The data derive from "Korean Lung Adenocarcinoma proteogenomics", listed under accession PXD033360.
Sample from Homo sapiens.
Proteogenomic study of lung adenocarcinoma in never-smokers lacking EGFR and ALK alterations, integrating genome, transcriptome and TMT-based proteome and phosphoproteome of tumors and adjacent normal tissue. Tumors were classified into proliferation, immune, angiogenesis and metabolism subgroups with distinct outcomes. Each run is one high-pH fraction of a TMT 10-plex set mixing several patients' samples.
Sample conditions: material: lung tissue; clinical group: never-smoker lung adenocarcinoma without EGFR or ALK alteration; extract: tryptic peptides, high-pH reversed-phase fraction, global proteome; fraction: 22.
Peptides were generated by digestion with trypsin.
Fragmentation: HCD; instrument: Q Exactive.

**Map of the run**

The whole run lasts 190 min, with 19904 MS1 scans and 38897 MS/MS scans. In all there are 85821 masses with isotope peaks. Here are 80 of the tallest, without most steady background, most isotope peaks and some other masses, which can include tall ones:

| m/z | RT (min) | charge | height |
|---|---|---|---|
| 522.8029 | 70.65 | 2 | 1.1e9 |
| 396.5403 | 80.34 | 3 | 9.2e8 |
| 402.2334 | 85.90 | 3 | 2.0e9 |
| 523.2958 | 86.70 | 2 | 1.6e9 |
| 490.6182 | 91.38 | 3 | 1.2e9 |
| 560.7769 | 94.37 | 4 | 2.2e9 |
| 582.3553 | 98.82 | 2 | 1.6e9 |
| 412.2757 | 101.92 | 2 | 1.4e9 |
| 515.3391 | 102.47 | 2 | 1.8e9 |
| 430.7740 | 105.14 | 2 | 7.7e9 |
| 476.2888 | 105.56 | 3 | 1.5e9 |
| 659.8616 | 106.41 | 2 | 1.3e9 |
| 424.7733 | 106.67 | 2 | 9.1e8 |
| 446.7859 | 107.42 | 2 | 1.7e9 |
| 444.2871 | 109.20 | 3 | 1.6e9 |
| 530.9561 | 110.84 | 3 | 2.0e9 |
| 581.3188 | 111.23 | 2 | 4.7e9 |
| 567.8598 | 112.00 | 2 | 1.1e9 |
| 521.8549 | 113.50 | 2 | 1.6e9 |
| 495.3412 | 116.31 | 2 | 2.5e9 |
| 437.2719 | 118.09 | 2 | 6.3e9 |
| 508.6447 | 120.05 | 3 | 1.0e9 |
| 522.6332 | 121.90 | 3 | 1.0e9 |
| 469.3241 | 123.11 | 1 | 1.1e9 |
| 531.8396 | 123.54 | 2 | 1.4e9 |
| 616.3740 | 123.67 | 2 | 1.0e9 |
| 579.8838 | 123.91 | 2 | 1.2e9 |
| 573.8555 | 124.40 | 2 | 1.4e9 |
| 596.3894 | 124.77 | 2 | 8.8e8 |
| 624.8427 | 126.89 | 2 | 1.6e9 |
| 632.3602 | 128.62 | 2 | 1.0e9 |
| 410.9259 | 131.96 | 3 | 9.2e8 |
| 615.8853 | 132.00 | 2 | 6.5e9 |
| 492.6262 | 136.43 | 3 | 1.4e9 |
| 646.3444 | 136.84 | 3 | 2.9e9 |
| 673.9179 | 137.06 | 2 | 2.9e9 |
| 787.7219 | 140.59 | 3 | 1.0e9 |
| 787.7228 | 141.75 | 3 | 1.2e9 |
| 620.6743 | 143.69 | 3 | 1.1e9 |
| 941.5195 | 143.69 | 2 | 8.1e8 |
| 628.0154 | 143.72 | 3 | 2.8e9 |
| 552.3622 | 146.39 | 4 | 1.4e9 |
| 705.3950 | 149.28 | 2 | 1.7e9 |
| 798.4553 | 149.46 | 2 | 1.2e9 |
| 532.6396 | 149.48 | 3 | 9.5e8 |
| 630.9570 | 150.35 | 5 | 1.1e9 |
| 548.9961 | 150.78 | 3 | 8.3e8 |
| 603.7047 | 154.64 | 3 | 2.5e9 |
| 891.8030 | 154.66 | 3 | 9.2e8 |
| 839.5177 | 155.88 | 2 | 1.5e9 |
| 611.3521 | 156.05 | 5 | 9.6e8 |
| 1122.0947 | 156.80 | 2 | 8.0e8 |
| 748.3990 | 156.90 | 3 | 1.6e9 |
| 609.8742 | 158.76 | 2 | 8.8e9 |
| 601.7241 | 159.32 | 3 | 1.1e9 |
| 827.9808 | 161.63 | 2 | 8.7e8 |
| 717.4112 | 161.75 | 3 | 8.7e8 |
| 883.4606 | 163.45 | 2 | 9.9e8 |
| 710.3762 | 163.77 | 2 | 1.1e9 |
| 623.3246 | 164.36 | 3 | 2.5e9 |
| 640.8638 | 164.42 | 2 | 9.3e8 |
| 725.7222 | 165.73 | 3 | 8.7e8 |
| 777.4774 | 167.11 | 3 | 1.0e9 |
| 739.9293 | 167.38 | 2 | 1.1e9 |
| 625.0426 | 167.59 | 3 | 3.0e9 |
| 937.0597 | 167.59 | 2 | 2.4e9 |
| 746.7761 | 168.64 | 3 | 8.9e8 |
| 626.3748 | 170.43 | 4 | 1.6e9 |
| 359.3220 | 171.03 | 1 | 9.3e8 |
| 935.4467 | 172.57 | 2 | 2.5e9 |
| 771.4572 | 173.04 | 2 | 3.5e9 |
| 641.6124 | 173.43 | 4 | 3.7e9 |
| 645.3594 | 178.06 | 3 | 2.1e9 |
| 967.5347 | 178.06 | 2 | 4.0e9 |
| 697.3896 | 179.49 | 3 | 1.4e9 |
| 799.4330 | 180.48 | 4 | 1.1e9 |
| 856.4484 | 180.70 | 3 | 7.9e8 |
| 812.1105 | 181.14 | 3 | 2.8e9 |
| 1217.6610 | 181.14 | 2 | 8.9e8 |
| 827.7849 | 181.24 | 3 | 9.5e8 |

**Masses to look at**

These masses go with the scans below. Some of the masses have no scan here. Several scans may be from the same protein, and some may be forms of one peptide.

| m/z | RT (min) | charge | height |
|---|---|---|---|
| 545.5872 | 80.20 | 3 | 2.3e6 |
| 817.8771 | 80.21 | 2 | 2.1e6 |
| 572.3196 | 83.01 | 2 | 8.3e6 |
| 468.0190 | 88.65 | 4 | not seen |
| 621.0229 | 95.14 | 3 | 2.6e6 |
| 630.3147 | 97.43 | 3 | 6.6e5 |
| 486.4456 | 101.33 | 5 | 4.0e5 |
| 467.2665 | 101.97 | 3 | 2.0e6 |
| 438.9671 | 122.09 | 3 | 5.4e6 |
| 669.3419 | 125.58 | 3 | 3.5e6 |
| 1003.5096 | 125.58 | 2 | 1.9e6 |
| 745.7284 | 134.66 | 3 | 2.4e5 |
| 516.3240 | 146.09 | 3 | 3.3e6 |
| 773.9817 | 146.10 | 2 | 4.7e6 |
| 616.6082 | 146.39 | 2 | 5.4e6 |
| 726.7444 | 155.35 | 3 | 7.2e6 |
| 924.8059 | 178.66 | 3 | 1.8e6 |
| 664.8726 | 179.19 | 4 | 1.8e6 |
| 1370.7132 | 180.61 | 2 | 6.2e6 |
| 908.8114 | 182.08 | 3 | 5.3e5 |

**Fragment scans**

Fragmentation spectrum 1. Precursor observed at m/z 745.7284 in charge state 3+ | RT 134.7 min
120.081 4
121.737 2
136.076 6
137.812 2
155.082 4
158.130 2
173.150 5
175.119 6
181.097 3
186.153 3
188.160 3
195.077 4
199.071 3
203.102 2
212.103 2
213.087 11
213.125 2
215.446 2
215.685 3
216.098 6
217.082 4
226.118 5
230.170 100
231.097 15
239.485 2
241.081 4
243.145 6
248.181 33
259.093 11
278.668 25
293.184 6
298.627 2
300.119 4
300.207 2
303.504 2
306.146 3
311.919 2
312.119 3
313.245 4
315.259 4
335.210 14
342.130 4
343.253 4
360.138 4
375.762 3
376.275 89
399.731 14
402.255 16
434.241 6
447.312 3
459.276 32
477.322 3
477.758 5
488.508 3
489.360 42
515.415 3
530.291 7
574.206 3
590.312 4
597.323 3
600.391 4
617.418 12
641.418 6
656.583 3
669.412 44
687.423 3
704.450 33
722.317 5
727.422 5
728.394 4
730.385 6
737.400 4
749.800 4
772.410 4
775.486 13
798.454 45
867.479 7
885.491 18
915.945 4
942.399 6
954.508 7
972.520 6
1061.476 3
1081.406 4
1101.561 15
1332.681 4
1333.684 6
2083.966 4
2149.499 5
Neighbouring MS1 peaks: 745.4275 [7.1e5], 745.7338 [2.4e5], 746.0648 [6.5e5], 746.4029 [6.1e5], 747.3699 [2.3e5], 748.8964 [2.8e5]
Interpretation: [+229.1629]-TAGPLESSETEEASQLK[+229.1629]
ID confidence: almost certain, 99%
Source protein: Ribosome-binding protein 1 (RRBP1, Q9P2E9)
Annotation: 155.082 -> int. GP, 199.071 -> int. ES-18, 203.102 -> int. ET-28, 213.087 -> int. ET-18, 216.098 -> int. SQ, 217.082 -> int. ES, 226.118 -> int. AGP, 230.170 -> tag ion, 231.097 -> int. ET, 241.081 -> int. EE-18, 259.093 -> int. EE, 342.130 -> int. ETE-18, 360.138 -> int. ETE, 376.275 -> y1, 402.255 -> b2, 459.276 -> b3, 489.360 -> y2, 600.391 -> y3-17, 617.418 -> y3, 641.418 -> a5, 669.412 -> b5, 687.423 -> y4-17, 704.450 -> y4, 775.486 -> y5, 798.454 -> b6, 867.479 -> b7-18, 885.491 -> b7, 954.508 -> b8-18, 972.520 -> b8, 1101.561 -> b9, 1332.681 -> y10-18, 1333.684 -> y10-18+i

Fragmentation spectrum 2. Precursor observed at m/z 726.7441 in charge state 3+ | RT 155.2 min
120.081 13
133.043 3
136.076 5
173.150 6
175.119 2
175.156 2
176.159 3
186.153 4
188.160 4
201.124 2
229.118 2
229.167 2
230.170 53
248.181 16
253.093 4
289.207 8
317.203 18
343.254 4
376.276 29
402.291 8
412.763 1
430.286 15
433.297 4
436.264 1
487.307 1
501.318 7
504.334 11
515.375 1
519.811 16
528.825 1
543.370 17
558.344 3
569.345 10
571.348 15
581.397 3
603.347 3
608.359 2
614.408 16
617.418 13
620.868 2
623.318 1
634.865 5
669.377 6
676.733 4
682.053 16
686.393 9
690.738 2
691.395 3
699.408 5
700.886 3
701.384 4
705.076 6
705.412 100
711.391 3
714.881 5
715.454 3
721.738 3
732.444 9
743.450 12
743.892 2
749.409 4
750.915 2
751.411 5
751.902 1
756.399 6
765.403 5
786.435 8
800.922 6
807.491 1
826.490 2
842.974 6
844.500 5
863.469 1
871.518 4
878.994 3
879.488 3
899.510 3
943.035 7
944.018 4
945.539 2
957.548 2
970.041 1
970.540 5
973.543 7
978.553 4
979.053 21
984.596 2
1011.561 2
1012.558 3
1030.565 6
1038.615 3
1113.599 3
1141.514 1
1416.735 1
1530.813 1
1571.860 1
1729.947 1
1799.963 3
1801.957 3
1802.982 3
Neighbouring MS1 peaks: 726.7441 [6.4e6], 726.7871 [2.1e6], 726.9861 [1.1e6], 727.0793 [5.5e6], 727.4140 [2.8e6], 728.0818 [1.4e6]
Interpretation: [+229.1629]-SILAETEGM[+15.9949]LRDLQK[+229.1629]
ID confidence: almost certain, 99%
Source protein: Ribosome-binding protein 1 (RRBP1, Q9P2E9)
Annotation: 230.170 -> tag ion, 289.207 -> a1, 317.203 -> b1, 376.276 -> y1, 402.291 -> a2, 430.286 -> b2, 436.264 -> y5-17^2, 487.307 -> y2-17, 501.318 -> y6^2, 504.334 -> y2, 515.375 -> a3, 543.370 -> b3, 571.348 -> y8-64^2, 603.347 -> y8^2, 614.408 -> b4, 617.418 -> y3, 705.412 -> parent-64^3, 715.454 -> a5, 732.444 -> y4, 743.450 -> b5, 826.490 -> b6-18, 844.500 -> b6, 871.518 -> y5-17, 945.539 -> a7, 973.543 -> b7, 984.596 -> y6-17, 1012.558 -> b8-18, 1030.565 -> b8, 1113.599 -> b9-64, 1571.860 -> y12-64

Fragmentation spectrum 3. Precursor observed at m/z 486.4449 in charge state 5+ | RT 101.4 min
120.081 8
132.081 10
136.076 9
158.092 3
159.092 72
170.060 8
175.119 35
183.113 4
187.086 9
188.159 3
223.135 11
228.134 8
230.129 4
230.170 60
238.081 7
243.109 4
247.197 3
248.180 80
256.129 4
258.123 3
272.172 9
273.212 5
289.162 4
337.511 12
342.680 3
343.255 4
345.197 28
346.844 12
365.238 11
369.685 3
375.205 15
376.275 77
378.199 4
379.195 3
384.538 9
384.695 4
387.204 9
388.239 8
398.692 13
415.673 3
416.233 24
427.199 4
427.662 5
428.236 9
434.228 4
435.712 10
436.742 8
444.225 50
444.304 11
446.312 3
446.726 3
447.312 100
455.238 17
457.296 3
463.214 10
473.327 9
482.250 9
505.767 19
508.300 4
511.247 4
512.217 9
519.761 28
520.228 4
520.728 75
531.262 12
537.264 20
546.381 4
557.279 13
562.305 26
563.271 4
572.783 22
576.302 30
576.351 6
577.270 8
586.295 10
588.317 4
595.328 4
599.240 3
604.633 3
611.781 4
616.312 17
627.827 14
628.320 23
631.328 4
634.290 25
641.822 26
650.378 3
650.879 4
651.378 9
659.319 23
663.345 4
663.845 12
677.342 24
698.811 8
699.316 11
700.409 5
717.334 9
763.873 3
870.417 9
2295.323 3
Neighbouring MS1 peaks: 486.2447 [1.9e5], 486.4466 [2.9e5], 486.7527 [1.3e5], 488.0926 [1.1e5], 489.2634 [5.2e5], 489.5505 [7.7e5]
Interpretation: [+229.1629]-DAAEHRELMAWNQAENRR with an M+2 precursor
ID confidence: almost certain, 99%
Source protein: Small ribosomal subunit protein mS26 (MRPS26, Q9BYN8)
Annotation: 158.092 -> y1-17, 159.092 -> imm W, 175.119 -> y1, 223.135 -> y3^2, 230.170 -> tag ion, 345.197 -> b1, 346.844 -> b7^3, 378.199 -> y6-18^2, 384.538 -> b8^3, 387.204 -> y6^2, 388.239 -> a2, 416.233 -> b2, 428.236 -> y3-17, 435.712 -> y7-17^2, 444.225 -> y7^2, 446.726 -> b6-17^2, 455.238 -> b6^2, 511.247 -> b7-17^2, 519.761 -> b7^2, 537.264 -> y8^2, 557.279 -> y4-17, 572.783 -> y9^2, 576.302 -> b8^2, 588.317 -> a4, 616.312 -> b4, 628.320 -> y5-17, 641.822 -> b9^2, 677.342 -> b10^2, 870.417 -> y7-17

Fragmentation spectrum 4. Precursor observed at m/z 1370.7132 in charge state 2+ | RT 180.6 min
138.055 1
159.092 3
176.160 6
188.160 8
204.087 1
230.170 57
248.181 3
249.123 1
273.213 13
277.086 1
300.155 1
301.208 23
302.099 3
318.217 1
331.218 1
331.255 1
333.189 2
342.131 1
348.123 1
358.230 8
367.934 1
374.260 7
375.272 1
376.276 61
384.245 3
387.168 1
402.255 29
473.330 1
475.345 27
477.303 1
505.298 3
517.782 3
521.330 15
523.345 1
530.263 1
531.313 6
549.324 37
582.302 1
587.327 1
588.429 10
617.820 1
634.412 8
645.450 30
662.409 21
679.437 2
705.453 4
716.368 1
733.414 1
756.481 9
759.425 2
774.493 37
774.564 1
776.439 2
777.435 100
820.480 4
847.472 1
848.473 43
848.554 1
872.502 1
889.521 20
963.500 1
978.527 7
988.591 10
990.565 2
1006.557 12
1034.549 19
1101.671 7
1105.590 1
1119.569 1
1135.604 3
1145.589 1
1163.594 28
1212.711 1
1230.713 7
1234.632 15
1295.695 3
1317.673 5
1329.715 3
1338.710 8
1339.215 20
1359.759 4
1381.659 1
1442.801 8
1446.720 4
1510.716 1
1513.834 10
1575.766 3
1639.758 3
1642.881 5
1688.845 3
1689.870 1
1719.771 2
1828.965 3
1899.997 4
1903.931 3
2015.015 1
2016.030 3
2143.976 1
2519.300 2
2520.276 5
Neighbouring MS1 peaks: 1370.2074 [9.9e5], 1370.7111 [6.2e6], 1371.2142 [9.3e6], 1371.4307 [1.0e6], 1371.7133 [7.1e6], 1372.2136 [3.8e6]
Interpretation: [+229.1629]-ATFLDAWEAM[+15.9949]EELVDEGLVK[+229.1629]
ID confidence: almost certain, 99%
Source protein: Aldo-keto reductase family 1 member B10 (AKR1B10, O60218)
Annotation: 159.092 -> imm W, 230.170 -> tag ion, 249.123 -> int. TF, 273.213 -> a1, 277.086 -> int. M[+15.9949]E, 300.155 -> int. LDA, 301.208 -> b1, 302.099 -> int. DEG, 348.123 -> int. EAM[+15.9949], 374.260 -> a2, 376.276 -> y1, 384.245 -> b2-18, 387.168 -> int. AWE, 402.255 -> b2, 475.345 -> y2, 521.330 -> a3, 531.313 -> b3-18, 549.324 -> b3, 588.429 -> y3, 634.412 -> a4, 645.450 -> y4, 662.409 -> b4, 756.481 -> y5-18, 759.425 -> b5-18, 774.493 -> y5, 777.435 -> b5, 820.480 -> a6, 848.473 -> b6, 872.502 -> y6-17, 889.521 -> y6, 988.591 -> y7, 1006.557 -> a7, 1034.549 -> b7, 1101.671 -> y8, 1135.604 -> a8, 1145.589 -> b8-18, 1163.594 -> b8, 1212.711 -> y9-18, 1230.713 -> y9, 1234.632 -> b9, 1317.673 -> b10-64, 1338.710 -> parent-64^2, 1339.215 -> parent-64^2+i, 1359.759 -> y10, 1381.659 -> b10, 1442.801 -> y11-64, 1446.720 -> b11-64, 1510.716 -> b11, 1513.834 -> y12-64, 1639.758 -> b12, 1642.881 -> y13-64, 1688.845 -> b13-64, 1828.965 -> y14-64, 1899.997 -> y15-64, 2015.015 -> y16-64, 2016.030 -> y16-64+i

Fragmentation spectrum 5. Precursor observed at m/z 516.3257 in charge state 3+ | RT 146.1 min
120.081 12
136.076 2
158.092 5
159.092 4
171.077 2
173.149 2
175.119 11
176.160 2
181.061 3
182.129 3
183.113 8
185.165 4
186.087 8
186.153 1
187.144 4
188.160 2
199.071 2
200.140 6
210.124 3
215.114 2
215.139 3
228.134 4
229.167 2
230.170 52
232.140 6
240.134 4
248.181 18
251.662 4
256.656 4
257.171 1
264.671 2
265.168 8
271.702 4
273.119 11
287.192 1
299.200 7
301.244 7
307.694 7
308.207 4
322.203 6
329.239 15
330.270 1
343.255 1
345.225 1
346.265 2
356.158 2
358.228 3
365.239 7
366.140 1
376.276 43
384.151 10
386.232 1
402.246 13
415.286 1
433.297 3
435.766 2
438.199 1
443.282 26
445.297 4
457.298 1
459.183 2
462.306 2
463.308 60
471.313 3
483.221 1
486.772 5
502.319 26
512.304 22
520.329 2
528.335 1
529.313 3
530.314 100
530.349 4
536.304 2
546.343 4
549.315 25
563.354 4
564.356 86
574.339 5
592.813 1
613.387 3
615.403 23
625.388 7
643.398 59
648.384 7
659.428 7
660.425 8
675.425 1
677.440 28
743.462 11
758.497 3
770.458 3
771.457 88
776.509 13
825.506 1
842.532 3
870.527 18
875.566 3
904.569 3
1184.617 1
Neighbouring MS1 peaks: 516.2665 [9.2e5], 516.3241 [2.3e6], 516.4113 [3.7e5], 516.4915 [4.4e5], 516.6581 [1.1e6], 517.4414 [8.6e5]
Interpretation: [+229.1629]-VNSIQVLTSK[+229.1629]
ID confidence: almost certain, 99%
Source protein: Ribosome-binding protein 1 (RRBP1, Q9P2E9)
Annotation: 187.144 -> int. LT-28, 200.140 -> int. QV-28, 215.139 -> int. LT, 228.134 -> int. QV, 230.170 -> tag ion, 301.244 -> a1, 329.239 -> b1, 376.276 -> y1, 415.286 -> a2, 443.282 -> b2, 445.297 -> y2-18, 463.308 -> y2, 502.319 -> a3, 512.304 -> b3-18, 530.314 -> b3, 546.343 -> y3-18, 564.356 -> y3, 615.403 -> a4, 625.388 -> b4-18, 643.398 -> b4, 659.428 -> y4-18, 677.440 -> y4, 743.462 -> a5, 758.497 -> y5-18, 771.457 -> b5, 776.509 -> y5, 842.532 -> a6, 870.527 -> b6, 904.569 -> y6

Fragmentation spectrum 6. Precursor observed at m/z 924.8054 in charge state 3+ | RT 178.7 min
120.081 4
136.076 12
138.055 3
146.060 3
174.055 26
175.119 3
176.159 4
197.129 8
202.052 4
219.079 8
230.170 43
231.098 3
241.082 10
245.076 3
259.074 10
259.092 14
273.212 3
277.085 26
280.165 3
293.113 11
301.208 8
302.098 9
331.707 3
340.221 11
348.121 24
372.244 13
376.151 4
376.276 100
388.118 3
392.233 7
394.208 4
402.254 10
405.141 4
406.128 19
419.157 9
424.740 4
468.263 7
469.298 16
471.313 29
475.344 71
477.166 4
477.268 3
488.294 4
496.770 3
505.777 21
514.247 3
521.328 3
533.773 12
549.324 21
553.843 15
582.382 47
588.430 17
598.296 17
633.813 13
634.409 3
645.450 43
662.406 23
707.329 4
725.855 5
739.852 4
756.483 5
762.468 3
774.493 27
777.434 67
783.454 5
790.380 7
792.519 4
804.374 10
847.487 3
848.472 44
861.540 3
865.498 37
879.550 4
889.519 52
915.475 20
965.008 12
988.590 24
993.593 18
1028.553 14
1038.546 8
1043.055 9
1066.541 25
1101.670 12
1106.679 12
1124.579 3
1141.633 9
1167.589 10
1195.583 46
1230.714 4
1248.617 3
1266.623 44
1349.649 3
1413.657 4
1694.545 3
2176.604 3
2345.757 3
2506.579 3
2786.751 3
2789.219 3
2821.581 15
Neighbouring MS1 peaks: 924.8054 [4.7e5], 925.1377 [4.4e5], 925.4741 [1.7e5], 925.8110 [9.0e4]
Against scan 4, this peptide measures about 31.98 Da heavier. Shared peaks include that scan's y2, y3, y4, y5, y6, y7, y8 and y9. Shifted by that mass: that scan's b7 to 1066.541, b8 to 1195.583, b9 to 1266.623, b10 to 1413.657.
Interpretation: [+229.1629]-ATFLDAW[+31.9898]EAM[+15.9949]EELVDEGLVK[+229.1629]
ID confidence: highly likely, 90%
Source protein: Aldo-keto reductase family 1 member B10 (AKR1B10, O60218)
Annotation: 120.081 -> imm F, 219.079 -> int. AM[+15.9949], 230.170 -> tag ion, 231.098 -> int. EE-28, 241.082 -> int. EE-18, 245.076 -> int. DE, 259.074 -> int. M[+15.9949]E-18, 259.092 -> int. EE, 273.212 -> a1, 277.085 -> int. M[+15.9949]E, 301.208 -> b1, 302.098 -> int. DEG, 348.121 -> int. W[+31.9898]E, 376.276 -> y1, 388.118 -> int. M[+15.9949]EE-18, 402.254 -> b2, 405.141 -> int. DAW[+31.9898], 406.128 -> int. M[+15.9949]EE, 419.157 -> int. AW[+31.9898]E, 475.344 -> y2, 477.166 -> int. EAM[+15.9949]E, 521.328 -> a3, 549.324 -> b3, 588.430 -> y3, 634.409 -> a4, 645.450 -> y4, 662.406 -> b4, 756.483 -> y5-18, 774.493 -> y5, 777.434 -> b5, 848.472 -> b6, 889.519 -> y6, 988.590 -> y7, 1038.546 -> a7, 1066.541 -> b7, 1101.670 -> y8, 1167.589 -> a8, 1195.583 -> b8, 1230.714 -> y9, 1248.617 -> b9-18, 1266.623 -> b9, 1349.649 -> b10-64, 1413.657 -> b10

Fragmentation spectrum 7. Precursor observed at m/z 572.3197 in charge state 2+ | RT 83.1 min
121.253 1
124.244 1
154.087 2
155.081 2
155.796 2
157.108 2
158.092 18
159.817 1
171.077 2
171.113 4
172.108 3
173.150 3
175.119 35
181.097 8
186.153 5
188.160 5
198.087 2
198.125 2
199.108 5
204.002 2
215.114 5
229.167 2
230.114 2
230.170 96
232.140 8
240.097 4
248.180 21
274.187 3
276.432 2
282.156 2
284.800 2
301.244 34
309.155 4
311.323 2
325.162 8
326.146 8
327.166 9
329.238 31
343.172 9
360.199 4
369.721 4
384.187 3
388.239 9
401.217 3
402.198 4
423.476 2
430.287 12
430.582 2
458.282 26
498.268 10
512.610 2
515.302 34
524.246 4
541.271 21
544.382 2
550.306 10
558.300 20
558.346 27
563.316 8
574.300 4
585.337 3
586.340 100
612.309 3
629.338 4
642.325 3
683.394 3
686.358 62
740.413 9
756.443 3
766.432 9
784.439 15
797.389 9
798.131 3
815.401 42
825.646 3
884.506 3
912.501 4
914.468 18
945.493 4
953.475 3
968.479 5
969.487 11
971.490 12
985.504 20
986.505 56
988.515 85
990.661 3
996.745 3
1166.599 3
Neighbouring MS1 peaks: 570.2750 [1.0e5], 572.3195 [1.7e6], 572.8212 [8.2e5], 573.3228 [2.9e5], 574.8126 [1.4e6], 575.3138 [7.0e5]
Interpretation: [+229.1629]-VEGAPTQGR
ID confidence: almost certain, 99%
Source protein: Ribosome-binding protein 1 (RRBP1, Q9P2E9)
Annotation: 157.108 -> y1-18, 158.092 -> y1-17, 171.113 -> int. PT-28, 175.119 -> y1, 181.097 -> int. PT-18, 199.108 -> int. PT, 215.114 -> y2-17, 230.114 -> int. TQ, 230.170 -> tag ion, 232.140 -> y2, 301.244 -> a1, 309.155 -> int. PTQ-18, 327.166 -> int. PTQ, 329.238 -> b1, 343.172 -> y3-17, 360.199 -> y3, 384.187 -> int. PTQG, 430.287 -> a2, 458.282 -> b2, 515.302 -> b3, 541.271 -> y5-17, 558.300 -> y5, 558.346 -> a4, 563.316 -> parent-18^2, 586.340 -> b4, 612.309 -> y6-17, 629.338 -> y6, 683.394 -> b5, 686.358 -> y7, 756.443 -> a6, 766.432 -> b6-18, 784.439 -> b6, 797.389 -> y8-18, 815.401 -> y8, 884.506 -> a7, 912.501 -> b7

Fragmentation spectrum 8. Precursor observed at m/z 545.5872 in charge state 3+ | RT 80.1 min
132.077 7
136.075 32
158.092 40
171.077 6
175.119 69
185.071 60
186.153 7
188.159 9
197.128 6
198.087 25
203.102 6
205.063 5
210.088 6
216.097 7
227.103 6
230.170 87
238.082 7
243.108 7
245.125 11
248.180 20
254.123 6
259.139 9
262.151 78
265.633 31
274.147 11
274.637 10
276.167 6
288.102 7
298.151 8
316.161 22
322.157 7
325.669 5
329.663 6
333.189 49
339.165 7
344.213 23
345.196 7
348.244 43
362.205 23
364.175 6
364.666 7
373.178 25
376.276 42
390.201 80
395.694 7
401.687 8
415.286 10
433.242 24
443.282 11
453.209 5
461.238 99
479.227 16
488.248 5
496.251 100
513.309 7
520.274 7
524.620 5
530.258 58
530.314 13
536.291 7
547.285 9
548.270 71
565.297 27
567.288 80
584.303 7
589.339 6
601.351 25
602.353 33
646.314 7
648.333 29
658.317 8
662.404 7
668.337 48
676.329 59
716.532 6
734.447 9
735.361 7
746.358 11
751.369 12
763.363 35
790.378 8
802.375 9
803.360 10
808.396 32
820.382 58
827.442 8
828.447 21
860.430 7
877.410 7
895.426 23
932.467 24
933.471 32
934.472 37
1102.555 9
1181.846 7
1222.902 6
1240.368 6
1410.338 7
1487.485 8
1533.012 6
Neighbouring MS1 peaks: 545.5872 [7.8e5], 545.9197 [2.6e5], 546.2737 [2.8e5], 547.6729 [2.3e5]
Interpretation: [+229.1629]-C[+57.0215]ASQSGM[+15.9949]TAYGTR
ID confidence: almost certain, 99%
Source protein: Calponin-2 (CNN2, Q99439)
Annotation: 136.075 -> imm Y, 158.092 -> y1-17, 175.119 -> y1, 198.087 -> int. SQ-18, 205.063 -> int. GM[+15.9949], 216.097 -> int. SQ, 230.170 -> tag ion, 259.139 -> y2-17, 276.167 -> y2, 316.161 -> y3-17, 325.669 -> y6-18^2, 333.189 -> y3, 362.205 -> a1, 390.201 -> b1, 433.242 -> a2, 461.238 -> b2, 479.227 -> y4-17, 496.251 -> y4, 520.274 -> a3, 530.258 -> b3-18, 548.270 -> b3, 567.288 -> y5, 648.333 -> a4, 658.317 -> b4-18, 668.337 -> y6, 676.329 -> b4, 735.361 -> a5, 751.369 -> y7-64, 763.363 -> b5, 802.375 -> b6-18, 803.360 -> b6-17, 808.396 -> y8-64, 820.382 -> b6, 895.426 -> y9-64
Likely interfering peptide: [+229.1629]-NVSAPESR (2+), giving 262.151 -> y2, 443.282 -> b2, 488.248 -> y4, 530.314 -> b3, 601.351 -> b4, 646.314 -> y6, 827.442 -> b6

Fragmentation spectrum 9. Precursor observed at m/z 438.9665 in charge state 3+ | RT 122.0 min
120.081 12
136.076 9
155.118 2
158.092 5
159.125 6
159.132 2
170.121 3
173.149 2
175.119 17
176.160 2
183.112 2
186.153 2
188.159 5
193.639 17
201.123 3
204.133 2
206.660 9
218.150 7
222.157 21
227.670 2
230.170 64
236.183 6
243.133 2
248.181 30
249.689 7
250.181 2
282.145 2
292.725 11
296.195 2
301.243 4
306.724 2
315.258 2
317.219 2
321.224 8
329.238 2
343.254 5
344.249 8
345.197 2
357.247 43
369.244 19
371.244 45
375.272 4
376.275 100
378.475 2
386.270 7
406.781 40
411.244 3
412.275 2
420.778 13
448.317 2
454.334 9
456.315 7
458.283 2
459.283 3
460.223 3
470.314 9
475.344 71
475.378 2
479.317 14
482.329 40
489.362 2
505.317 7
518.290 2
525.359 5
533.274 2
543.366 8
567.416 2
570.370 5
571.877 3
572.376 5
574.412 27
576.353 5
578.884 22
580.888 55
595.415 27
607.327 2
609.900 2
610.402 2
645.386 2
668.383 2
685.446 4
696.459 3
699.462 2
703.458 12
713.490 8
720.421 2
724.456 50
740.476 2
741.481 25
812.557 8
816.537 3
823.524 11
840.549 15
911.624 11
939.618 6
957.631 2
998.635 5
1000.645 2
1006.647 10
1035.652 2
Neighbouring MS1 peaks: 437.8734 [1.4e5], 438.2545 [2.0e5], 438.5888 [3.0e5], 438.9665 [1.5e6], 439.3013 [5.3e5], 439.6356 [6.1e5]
Interpretation: [+229.1629]-RILEVVK[+229.1629]
ID confidence: almost certain, 99%
Source protein: Cytochrome c oxidase subunit 5A, mitochondrial (COX5A, P20674)
Annotation: 193.639 -> b1^2, 230.170 -> tag ion, 243.133 -> int. LE, 250.181 -> b2^2, 306.724 -> b3^2, 371.244 -> b4^2, 376.275 -> y1, 386.270 -> b1, 420.778 -> b5^2, 456.315 -> y6-18^2, 470.314 -> b6^2, 475.344 -> y2, 482.329 -> b2-17, 574.412 -> y3, 595.415 -> b3-17, 685.446 -> y4-18, 703.458 -> y4, 713.490 -> a4, 724.456 -> b4-17, 741.481 -> b4, 812.557 -> a5, 816.537 -> y5, 823.524 -> b5-17, 840.549 -> b5, 911.624 -> a6, 939.618 -> b6

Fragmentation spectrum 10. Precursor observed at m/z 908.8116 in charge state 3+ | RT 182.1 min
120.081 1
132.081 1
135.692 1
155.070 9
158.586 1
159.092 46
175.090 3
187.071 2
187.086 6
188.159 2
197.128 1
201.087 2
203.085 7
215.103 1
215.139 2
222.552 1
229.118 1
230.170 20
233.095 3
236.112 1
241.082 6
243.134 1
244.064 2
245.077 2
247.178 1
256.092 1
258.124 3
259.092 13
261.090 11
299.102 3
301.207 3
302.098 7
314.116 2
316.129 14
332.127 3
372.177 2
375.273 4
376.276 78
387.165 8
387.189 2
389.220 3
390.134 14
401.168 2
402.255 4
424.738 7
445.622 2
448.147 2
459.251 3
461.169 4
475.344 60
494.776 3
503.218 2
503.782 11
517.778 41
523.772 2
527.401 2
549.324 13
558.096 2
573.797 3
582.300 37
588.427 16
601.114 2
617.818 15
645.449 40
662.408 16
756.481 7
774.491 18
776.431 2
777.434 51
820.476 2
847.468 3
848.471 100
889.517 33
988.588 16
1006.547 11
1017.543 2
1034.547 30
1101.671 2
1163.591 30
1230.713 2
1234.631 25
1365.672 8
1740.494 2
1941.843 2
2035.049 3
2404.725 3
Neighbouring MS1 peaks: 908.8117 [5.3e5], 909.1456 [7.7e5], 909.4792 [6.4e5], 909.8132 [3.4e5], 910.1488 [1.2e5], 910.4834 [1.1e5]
Against scan 4, this peptide measures about 16.00 Da lighter. The peaks in common include that scan's y2, y3, y4, y5, y6, y7, y8 and y9. Shifted by that mass: scan 4's b10 to 1365.672.
Interpretation: [+229.1629]-ATFLDAWEAMEELVDEGLVK[+229.1629]
ID confidence: almost certain, 99%
Source protein: Aldo-keto reductase family 1 member B10 (AKR1B10, O60218)
Annotation: 120.081 -> imm F, 159.092 -> imm W, 175.090 -> int. AM-28, 187.071 -> int. DA, 201.087 -> int. EA, 203.085 -> int. AM, 215.103 -> int. VD, 215.139 -> int. EL-28, 229.118 -> int. LD, 230.170 -> tag ion, 233.095 -> int. ME-28, 241.082 -> int. EE-18, 243.134 -> int. EL, 245.077 -> int. DE, 258.124 -> int. AW, 259.092 -> int. EE, 261.090 -> int. ME, 301.207 -> b1, 302.098 -> int. DEG, 314.116 -> int. EAM-18, 316.129 -> int. WE, 332.127 -> int. EAM, 372.177 -> int. EEL, 376.276 -> y1, 387.165 -> int. AWE, 390.134 -> int. MEE, 401.168 -> int. VDEG, 402.255 -> b2, 461.169 -> int. EAME, 475.344 -> y2, 503.218 -> int. MEEL, 549.324 -> b3, 588.427 -> y3, 645.449 -> y4, 662.408 -> b4, 756.481 -> y5-18, 774.491 -> y5, 777.434 -> b5, 820.476 -> a6, 848.471 -> b6, 889.517 -> y6, 988.588 -> y7, 1034.547 -> b7, 1101.671 -> y8, 1163.591 -> b8, 1230.713 -> y9, 1234.631 -> b9, 1365.672 -> b10

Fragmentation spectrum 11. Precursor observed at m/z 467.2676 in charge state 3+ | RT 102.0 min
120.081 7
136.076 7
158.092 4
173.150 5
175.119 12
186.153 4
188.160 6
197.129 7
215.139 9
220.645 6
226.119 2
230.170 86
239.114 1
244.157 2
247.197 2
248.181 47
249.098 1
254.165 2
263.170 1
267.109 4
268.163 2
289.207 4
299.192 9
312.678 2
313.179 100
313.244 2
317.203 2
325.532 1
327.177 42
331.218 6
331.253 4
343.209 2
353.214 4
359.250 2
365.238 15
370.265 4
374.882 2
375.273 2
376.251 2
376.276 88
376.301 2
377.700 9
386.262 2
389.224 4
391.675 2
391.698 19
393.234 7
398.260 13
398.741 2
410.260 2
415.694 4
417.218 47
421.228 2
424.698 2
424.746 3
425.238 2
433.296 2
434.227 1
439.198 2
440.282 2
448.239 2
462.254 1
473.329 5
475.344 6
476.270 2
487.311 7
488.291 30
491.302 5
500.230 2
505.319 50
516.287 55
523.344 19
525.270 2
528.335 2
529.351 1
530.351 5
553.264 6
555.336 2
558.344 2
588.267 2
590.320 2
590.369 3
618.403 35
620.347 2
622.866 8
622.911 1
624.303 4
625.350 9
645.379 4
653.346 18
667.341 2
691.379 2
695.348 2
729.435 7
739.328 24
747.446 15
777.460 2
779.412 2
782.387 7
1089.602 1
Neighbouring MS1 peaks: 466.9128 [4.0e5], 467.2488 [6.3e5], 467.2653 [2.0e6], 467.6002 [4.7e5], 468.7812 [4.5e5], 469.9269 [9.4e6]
Interpretation: [+229.1629]-ASQHELEK[+229.1629]
ID confidence: more likely than not, 70%
Source protein: Tektin-3 (TEKT3, Q9BXF9), if the peptide is right
Annotation: 244.157 -> y2-18^2, 327.177 -> b4^2, 359.250 -> y1-17, 376.276 -> y1, 391.698 -> b5^2, 448.239 -> b6^2, 487.311 -> y2-18, 488.291 -> y2-17, 505.319 -> y2, 516.287 -> b3, 618.403 -> y3, 625.350 -> a4, 653.346 -> b4, 729.435 -> y4-18, 747.446 -> y4, 782.387 -> b5

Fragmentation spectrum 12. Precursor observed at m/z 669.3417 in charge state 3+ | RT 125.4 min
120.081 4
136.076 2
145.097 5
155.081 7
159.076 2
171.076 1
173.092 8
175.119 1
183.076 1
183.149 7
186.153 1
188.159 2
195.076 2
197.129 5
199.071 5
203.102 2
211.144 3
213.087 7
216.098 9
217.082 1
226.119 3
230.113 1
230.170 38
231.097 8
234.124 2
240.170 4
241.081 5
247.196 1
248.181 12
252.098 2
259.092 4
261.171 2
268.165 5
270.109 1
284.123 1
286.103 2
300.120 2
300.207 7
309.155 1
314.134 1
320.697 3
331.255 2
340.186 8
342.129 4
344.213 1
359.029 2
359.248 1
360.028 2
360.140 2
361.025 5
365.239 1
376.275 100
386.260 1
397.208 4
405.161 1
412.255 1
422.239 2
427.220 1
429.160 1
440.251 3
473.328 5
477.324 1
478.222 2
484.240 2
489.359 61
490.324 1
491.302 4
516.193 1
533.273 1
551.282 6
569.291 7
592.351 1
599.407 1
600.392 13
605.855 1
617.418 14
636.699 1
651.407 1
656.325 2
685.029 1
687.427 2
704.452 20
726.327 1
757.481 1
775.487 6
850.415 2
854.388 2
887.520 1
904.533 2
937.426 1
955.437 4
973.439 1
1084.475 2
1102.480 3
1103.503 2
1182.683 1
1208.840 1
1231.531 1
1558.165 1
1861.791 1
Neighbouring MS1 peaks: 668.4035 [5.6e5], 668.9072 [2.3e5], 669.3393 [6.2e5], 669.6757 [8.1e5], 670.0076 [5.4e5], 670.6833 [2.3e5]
Compared with scan 1, this peptide measures about 229.16 Da lighter. Shared peaks include that scan's y1, y2, y3, y4 and y5. Moved by the same mass: scan 1's b2 to 173.092, b3 to 230.113, b5 to 440.251, b6 to 569.291, b7 to 656.325.
Interpretation: TAGPLESSETEEASQLK[+229.1629]
ID confidence: almost certain, 99%
Source protein: Ribosome-binding protein 1 (RRBP1, Q9P2E9)
Annotation: 145.097 -> a2, 155.081 -> b2-18, 159.076 -> int. AS, 173.092 -> b2, 183.149 -> int. PL-28, 199.071 -> int. ES-18, 203.102 -> int. ET-28, 211.144 -> int. PL, 213.087 -> int. ET-18, 216.098 -> int. SQ, 217.082 -> int. ES, 226.119 -> int. AGP, 230.113 -> b3, 230.170 -> tag ion, 231.097 -> int. ET, 241.081 -> int. EE-18, 259.092 -> int. EE, 268.165 -> int. GPL, 309.155 -> b4-18, 340.186 -> int. PLE, 342.129 -> int. ETE-18, 344.213 -> y4-17^2, 359.248 -> y1-17, 360.140 -> int. ETE, 376.275 -> y1, 397.208 -> int. GPLE, 405.161 -> int. SSET, 412.255 -> a5, 422.239 -> b5-18, 427.220 -> int. PLES, 440.251 -> b5, 489.359 -> y2, 551.282 -> b6-18, 569.291 -> b6, 599.407 -> y3-18, 600.392 -> y3-17, 617.418 -> y3, 656.325 -> b7, 687.427 -> y4-17, 704.452 -> y4, 757.481 -> y5-18, 775.487 -> y5, 854.388 -> b9-18, 904.533 -> y6, 955.437 -> b10-18, 973.439 -> b10, 1084.475 -> b11-18, 1102.480 -> b11, 1231.531 -> b12

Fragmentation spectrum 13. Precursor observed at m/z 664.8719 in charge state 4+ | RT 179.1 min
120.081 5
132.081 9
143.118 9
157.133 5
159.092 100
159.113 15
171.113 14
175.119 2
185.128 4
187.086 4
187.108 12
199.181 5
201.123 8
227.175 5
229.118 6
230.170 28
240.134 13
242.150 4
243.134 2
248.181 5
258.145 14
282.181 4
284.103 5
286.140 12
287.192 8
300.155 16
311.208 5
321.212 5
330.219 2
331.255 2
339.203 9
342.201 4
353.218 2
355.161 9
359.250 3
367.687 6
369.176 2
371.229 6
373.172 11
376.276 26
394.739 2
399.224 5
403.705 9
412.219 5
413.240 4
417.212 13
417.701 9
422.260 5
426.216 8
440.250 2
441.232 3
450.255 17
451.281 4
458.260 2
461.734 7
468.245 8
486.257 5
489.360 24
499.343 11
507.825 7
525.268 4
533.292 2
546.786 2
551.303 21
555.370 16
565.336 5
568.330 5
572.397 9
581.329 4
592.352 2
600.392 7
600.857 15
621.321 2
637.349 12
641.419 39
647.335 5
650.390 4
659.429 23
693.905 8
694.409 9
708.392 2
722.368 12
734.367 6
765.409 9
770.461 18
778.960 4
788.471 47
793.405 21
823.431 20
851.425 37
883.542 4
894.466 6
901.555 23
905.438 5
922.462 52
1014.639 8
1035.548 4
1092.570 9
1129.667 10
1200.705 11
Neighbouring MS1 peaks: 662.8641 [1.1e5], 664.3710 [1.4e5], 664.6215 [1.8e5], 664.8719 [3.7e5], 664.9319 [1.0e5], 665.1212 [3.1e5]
Interpretation: [+229.1629]-GYTNWAIGLSVADLIESM[+15.9949]LK[+229.1629] with an M+1 precursor
ID confidence: highly likely, 90%
Source protein: L-lactate dehydrogenase B chain (LDHB, P07195)
Annotation: 159.092 -> imm W, 230.170 -> tag ion, 240.134 -> int. GLS-18, 242.150 -> int. AIG, 258.145 -> int. GLS, 286.140 -> int. VAD, 287.192 -> b1, 300.155 -> int. ADL, 342.201 -> int. DLI, 359.250 -> y1-17, 371.229 -> int. IGLS, 373.172 -> int. SVAD, 376.276 -> y1, 399.224 -> int. VADL, 413.240 -> int. ADLI, 422.260 -> a2, 450.255 -> b2, 489.360 -> y2, 533.292 -> b3-18, 551.303 -> b3, 572.397 -> y3-64, 647.335 -> b4-18, 659.429 -> y4-64, 788.471 -> y5-64, 823.431 -> a5, 851.425 -> b5, 894.466 -> a6, 901.555 -> y6-64, 905.438 -> b6-17, 922.462 -> b6, 1014.639 -> y7-64, 1035.548 -> b7, 1092.570 -> b8, 1129.667 -> y8-64, 1200.705 -> y9-64

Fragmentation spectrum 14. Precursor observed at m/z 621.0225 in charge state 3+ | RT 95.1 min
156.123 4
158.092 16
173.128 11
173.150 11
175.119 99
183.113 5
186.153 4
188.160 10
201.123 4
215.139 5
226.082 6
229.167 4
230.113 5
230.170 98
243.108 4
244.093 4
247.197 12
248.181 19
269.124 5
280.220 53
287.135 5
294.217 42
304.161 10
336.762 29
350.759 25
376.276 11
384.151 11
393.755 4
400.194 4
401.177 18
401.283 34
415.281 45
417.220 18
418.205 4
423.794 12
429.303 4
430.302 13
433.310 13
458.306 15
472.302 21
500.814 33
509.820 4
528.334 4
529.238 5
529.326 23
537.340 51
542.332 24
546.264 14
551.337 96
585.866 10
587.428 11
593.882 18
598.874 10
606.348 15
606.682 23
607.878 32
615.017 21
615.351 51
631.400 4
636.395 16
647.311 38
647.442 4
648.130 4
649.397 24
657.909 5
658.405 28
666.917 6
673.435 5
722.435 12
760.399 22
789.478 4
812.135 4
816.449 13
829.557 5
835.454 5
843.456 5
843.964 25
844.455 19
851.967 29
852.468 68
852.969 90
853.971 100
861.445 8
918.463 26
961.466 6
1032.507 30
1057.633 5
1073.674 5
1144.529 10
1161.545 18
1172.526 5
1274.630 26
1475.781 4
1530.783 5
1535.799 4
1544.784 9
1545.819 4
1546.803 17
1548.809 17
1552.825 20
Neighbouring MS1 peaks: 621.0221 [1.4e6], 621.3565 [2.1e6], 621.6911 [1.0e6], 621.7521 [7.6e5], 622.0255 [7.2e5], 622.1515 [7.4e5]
Interpretation: [+229.1629]-K[+229.1629]LENGTITQNER
ID confidence: almost certain, 99%
Source protein: Inositol 1,4,5-trisphosphate-gated calcium channel ITPR2 (ITPR2, Q14571)
Annotation: 158.092 -> y1-17, 175.119 -> y1, 215.139 -> int. TI, 226.082 -> int. EN-18, 230.113 -> int. TQ, 230.170 -> tag ion, 243.108 -> int. QN, 244.093 -> int. EN, 287.135 -> y2-17, 294.217 -> b1^2, 304.161 -> y2, 350.759 -> b2^2, 400.194 -> y3-18, 401.177 -> y3-17, 415.281 -> b3^2, 418.205 -> y3, 472.302 -> b4^2, 500.814 -> b5^2, 529.238 -> y4-17, 542.332 -> b6-18^2, 546.264 -> y4, 551.337 -> b6^2, 587.428 -> b1, 598.874 -> b7-18^2, 607.878 -> b7^2, 615.017 -> parent-18^3, 615.351 -> parent-17^3, 647.311 -> y5, 649.397 -> b8-18^2, 658.405 -> b8^2, 722.435 -> b9^2, 760.399 -> y6, 829.557 -> b3, 835.454 -> b11-17^2, 861.445 -> y7, 918.463 -> y8, 1032.507 -> y9, 1144.529 -> y10-17, 1161.545 -> y10, 1274.630 -> y11

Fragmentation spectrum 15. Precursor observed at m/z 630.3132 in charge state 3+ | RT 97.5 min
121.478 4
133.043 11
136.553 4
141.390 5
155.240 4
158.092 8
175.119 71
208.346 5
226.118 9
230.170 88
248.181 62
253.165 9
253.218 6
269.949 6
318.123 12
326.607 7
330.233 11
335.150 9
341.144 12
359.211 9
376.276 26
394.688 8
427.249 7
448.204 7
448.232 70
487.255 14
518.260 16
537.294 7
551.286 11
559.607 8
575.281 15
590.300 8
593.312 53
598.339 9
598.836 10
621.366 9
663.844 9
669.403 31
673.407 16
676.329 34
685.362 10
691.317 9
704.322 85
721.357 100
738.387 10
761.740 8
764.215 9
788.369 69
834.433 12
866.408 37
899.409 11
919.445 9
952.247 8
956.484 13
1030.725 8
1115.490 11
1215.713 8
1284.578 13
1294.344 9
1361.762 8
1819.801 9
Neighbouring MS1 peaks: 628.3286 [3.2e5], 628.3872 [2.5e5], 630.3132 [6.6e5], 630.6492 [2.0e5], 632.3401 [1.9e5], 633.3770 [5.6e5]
Interpretation: [+229.1629]-GAC[+57.0215]GELRQPQDIC[+57.0215]R
ID confidence: almost certain, 99%
Source protein: ATP-binding cassette sub-family C member 10 (ABCC10, Q5T3U5)
Annotation: 133.043 -> imm C(cam), 158.092 -> y1-17, 175.119 -> y1, 226.118 -> int. QP, 230.170 -> tag ion, 318.123 -> y2-17, 330.233 -> a2, 335.150 -> y2, 341.144 -> int. PQD, 394.688 -> y6^2, 448.232 -> y3, 487.255 -> b7^2, 518.260 -> b3, 551.286 -> b8^2, 575.281 -> b4, 593.312 -> y9^2, 663.844 -> b10^2, 676.329 -> a5, 691.317 -> y5, 704.322 -> b5, 721.357 -> b11^2, 788.369 -> y6, 899.409 -> y7-17, 956.484 -> b7-17

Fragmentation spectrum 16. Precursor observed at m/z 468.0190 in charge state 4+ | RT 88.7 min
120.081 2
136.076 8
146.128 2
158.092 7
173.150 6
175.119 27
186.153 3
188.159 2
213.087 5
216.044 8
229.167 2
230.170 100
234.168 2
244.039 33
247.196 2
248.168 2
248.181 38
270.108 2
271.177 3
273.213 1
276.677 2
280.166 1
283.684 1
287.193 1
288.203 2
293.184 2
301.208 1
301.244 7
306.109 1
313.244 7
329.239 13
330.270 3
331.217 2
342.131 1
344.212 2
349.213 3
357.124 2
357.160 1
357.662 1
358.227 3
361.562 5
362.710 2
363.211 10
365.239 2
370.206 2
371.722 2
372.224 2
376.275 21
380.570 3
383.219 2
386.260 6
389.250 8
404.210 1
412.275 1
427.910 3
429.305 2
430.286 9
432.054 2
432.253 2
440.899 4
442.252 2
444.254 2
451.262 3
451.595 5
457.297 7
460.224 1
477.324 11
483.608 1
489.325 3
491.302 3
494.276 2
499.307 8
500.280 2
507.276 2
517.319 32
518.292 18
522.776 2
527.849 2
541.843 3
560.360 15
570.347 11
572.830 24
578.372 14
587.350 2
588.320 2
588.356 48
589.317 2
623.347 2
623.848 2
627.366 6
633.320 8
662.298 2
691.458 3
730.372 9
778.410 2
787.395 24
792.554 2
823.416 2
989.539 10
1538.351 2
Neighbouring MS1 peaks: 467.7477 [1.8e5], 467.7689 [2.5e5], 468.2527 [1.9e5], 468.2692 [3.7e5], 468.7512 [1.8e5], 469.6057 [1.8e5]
Interpretation: [+229.1629]-VTSAHK[+229.1629]GPDETLR
ID confidence: almost certain, 99%
Source protein: Bifunctional phosphoribosylaminoimidazole carboxylase/phosphoribosylaminoimidazole succinocarboxamide synthetase (PAICS, P22234)
Annotation: 158.092 -> y1-17, 175.119 -> y1, 213.087 -> int. PD, 230.170 -> tag ion, 270.108 -> int. GPD, 271.177 -> y2-17, 288.203 -> y2, 301.244 -> a1, 329.239 -> b1, 342.131 -> int. PDE, 361.562 -> b6^3, 363.211 -> b5^2, 372.224 -> y3-17, 380.570 -> b7^3, 389.250 -> y3, 412.275 -> b2-18, 427.910 -> y9^3, 430.286 -> b2, 451.262 -> b9^3, 451.595 -> b9^3+i, 489.325 -> a3, 494.276 -> b10^3, 499.307 -> b3-18, 500.280 -> y4-18, 517.319 -> b3, 518.292 -> y4, 541.843 -> b6^2, 560.360 -> a4, 570.347 -> b7^2, 572.830 -> y8^2, 588.356 -> b4, 627.366 -> int. K[+229.1629]GPD, 633.320 -> y5, 730.372 -> y6, 787.395 -> y7

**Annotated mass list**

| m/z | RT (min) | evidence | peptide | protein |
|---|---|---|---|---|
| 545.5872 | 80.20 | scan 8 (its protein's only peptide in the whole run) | [+229.1629]-C[+57.0215]ASQSGM[+15.9949]TAYGTR | CNN2 (rests on one peptide) |
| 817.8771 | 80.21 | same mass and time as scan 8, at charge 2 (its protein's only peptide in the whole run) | [+229.1629]-C[+57.0215]ASQSGM[+15.9949]TAYGTR | CNN2 (rests on one peptide) |
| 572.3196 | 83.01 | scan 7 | [+229.1629]-VEGAPTQGR | RRBP1 |
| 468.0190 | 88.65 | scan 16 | [+229.1629]-VTSAHK[+229.1629]GPDETLR | PAICS |
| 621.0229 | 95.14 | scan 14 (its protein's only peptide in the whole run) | [+229.1629]-K[+229.1629]LENGTITQNER | ITPR2 (rests on one peptide) |
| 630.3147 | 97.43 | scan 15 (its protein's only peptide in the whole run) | [+229.1629]-GAC[+57.0215]GELRQPQDIC[+57.0215]R | ABCC10 (rests on one peptide) |
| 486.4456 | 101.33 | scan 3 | [+229.1629]-DAAEHRELMAWNQAENRR with an M+2 precursor | MRPS26 |
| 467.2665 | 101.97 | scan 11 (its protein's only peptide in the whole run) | [+229.1629]-ASQHELEK[+229.1629] (uncertain) | TEKT3, if the peptide is right (rests on one peptide) |
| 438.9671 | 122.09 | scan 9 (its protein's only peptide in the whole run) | [+229.1629]-RILEVVK[+229.1629] | COX5A (rests on one peptide) |
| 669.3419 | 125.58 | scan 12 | TAGPLESSETEEASQLK[+229.1629] | RRBP1 |
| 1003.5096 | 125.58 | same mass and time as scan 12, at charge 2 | TAGPLESSETEEASQLK[+229.1629] | RRBP1 |
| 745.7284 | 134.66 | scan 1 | [+229.1629]-TAGPLESSETEEASQLK[+229.1629] | RRBP1 |
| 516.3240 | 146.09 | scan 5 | [+229.1629]-VNSIQVLTSK[+229.1629] | RRBP1 |
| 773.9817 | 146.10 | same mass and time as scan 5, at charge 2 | [+229.1629]-VNSIQVLTSK[+229.1629] | RRBP1 |
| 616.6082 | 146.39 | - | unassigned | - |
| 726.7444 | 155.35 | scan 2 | [+229.1629]-SILAETEGM[+15.9949]LRDLQK[+229.1629] | RRBP1 |
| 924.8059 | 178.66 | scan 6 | [+229.1629]-ATFLDAW[+31.9898]EAM[+15.9949]EELVDEGLVK[+229.1629] | AKR1B10 |
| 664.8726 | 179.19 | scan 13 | [+229.1629]-GYTNWAIGLSVADLIESM[+15.9949]LK[+229.1629] with an M+1 precursor | LDHB |
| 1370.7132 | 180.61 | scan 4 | [+229.1629]-ATFLDAWEAM[+15.9949]EELVDEGLVK[+229.1629] | AKR1B10 |
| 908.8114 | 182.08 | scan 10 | [+229.1629]-ATFLDAWEAMEELVDEGLVK[+229.1629] | AKR1B10 |

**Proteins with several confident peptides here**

- Scans 1, 2, 5, 7 and 12: 4 peptides of Ribosome-binding protein 1 (RRBP1, Q9P2E9). These scans cover residues 157-166, 282-290, 1133-1147 and 1334-1350 of its 1410 residues.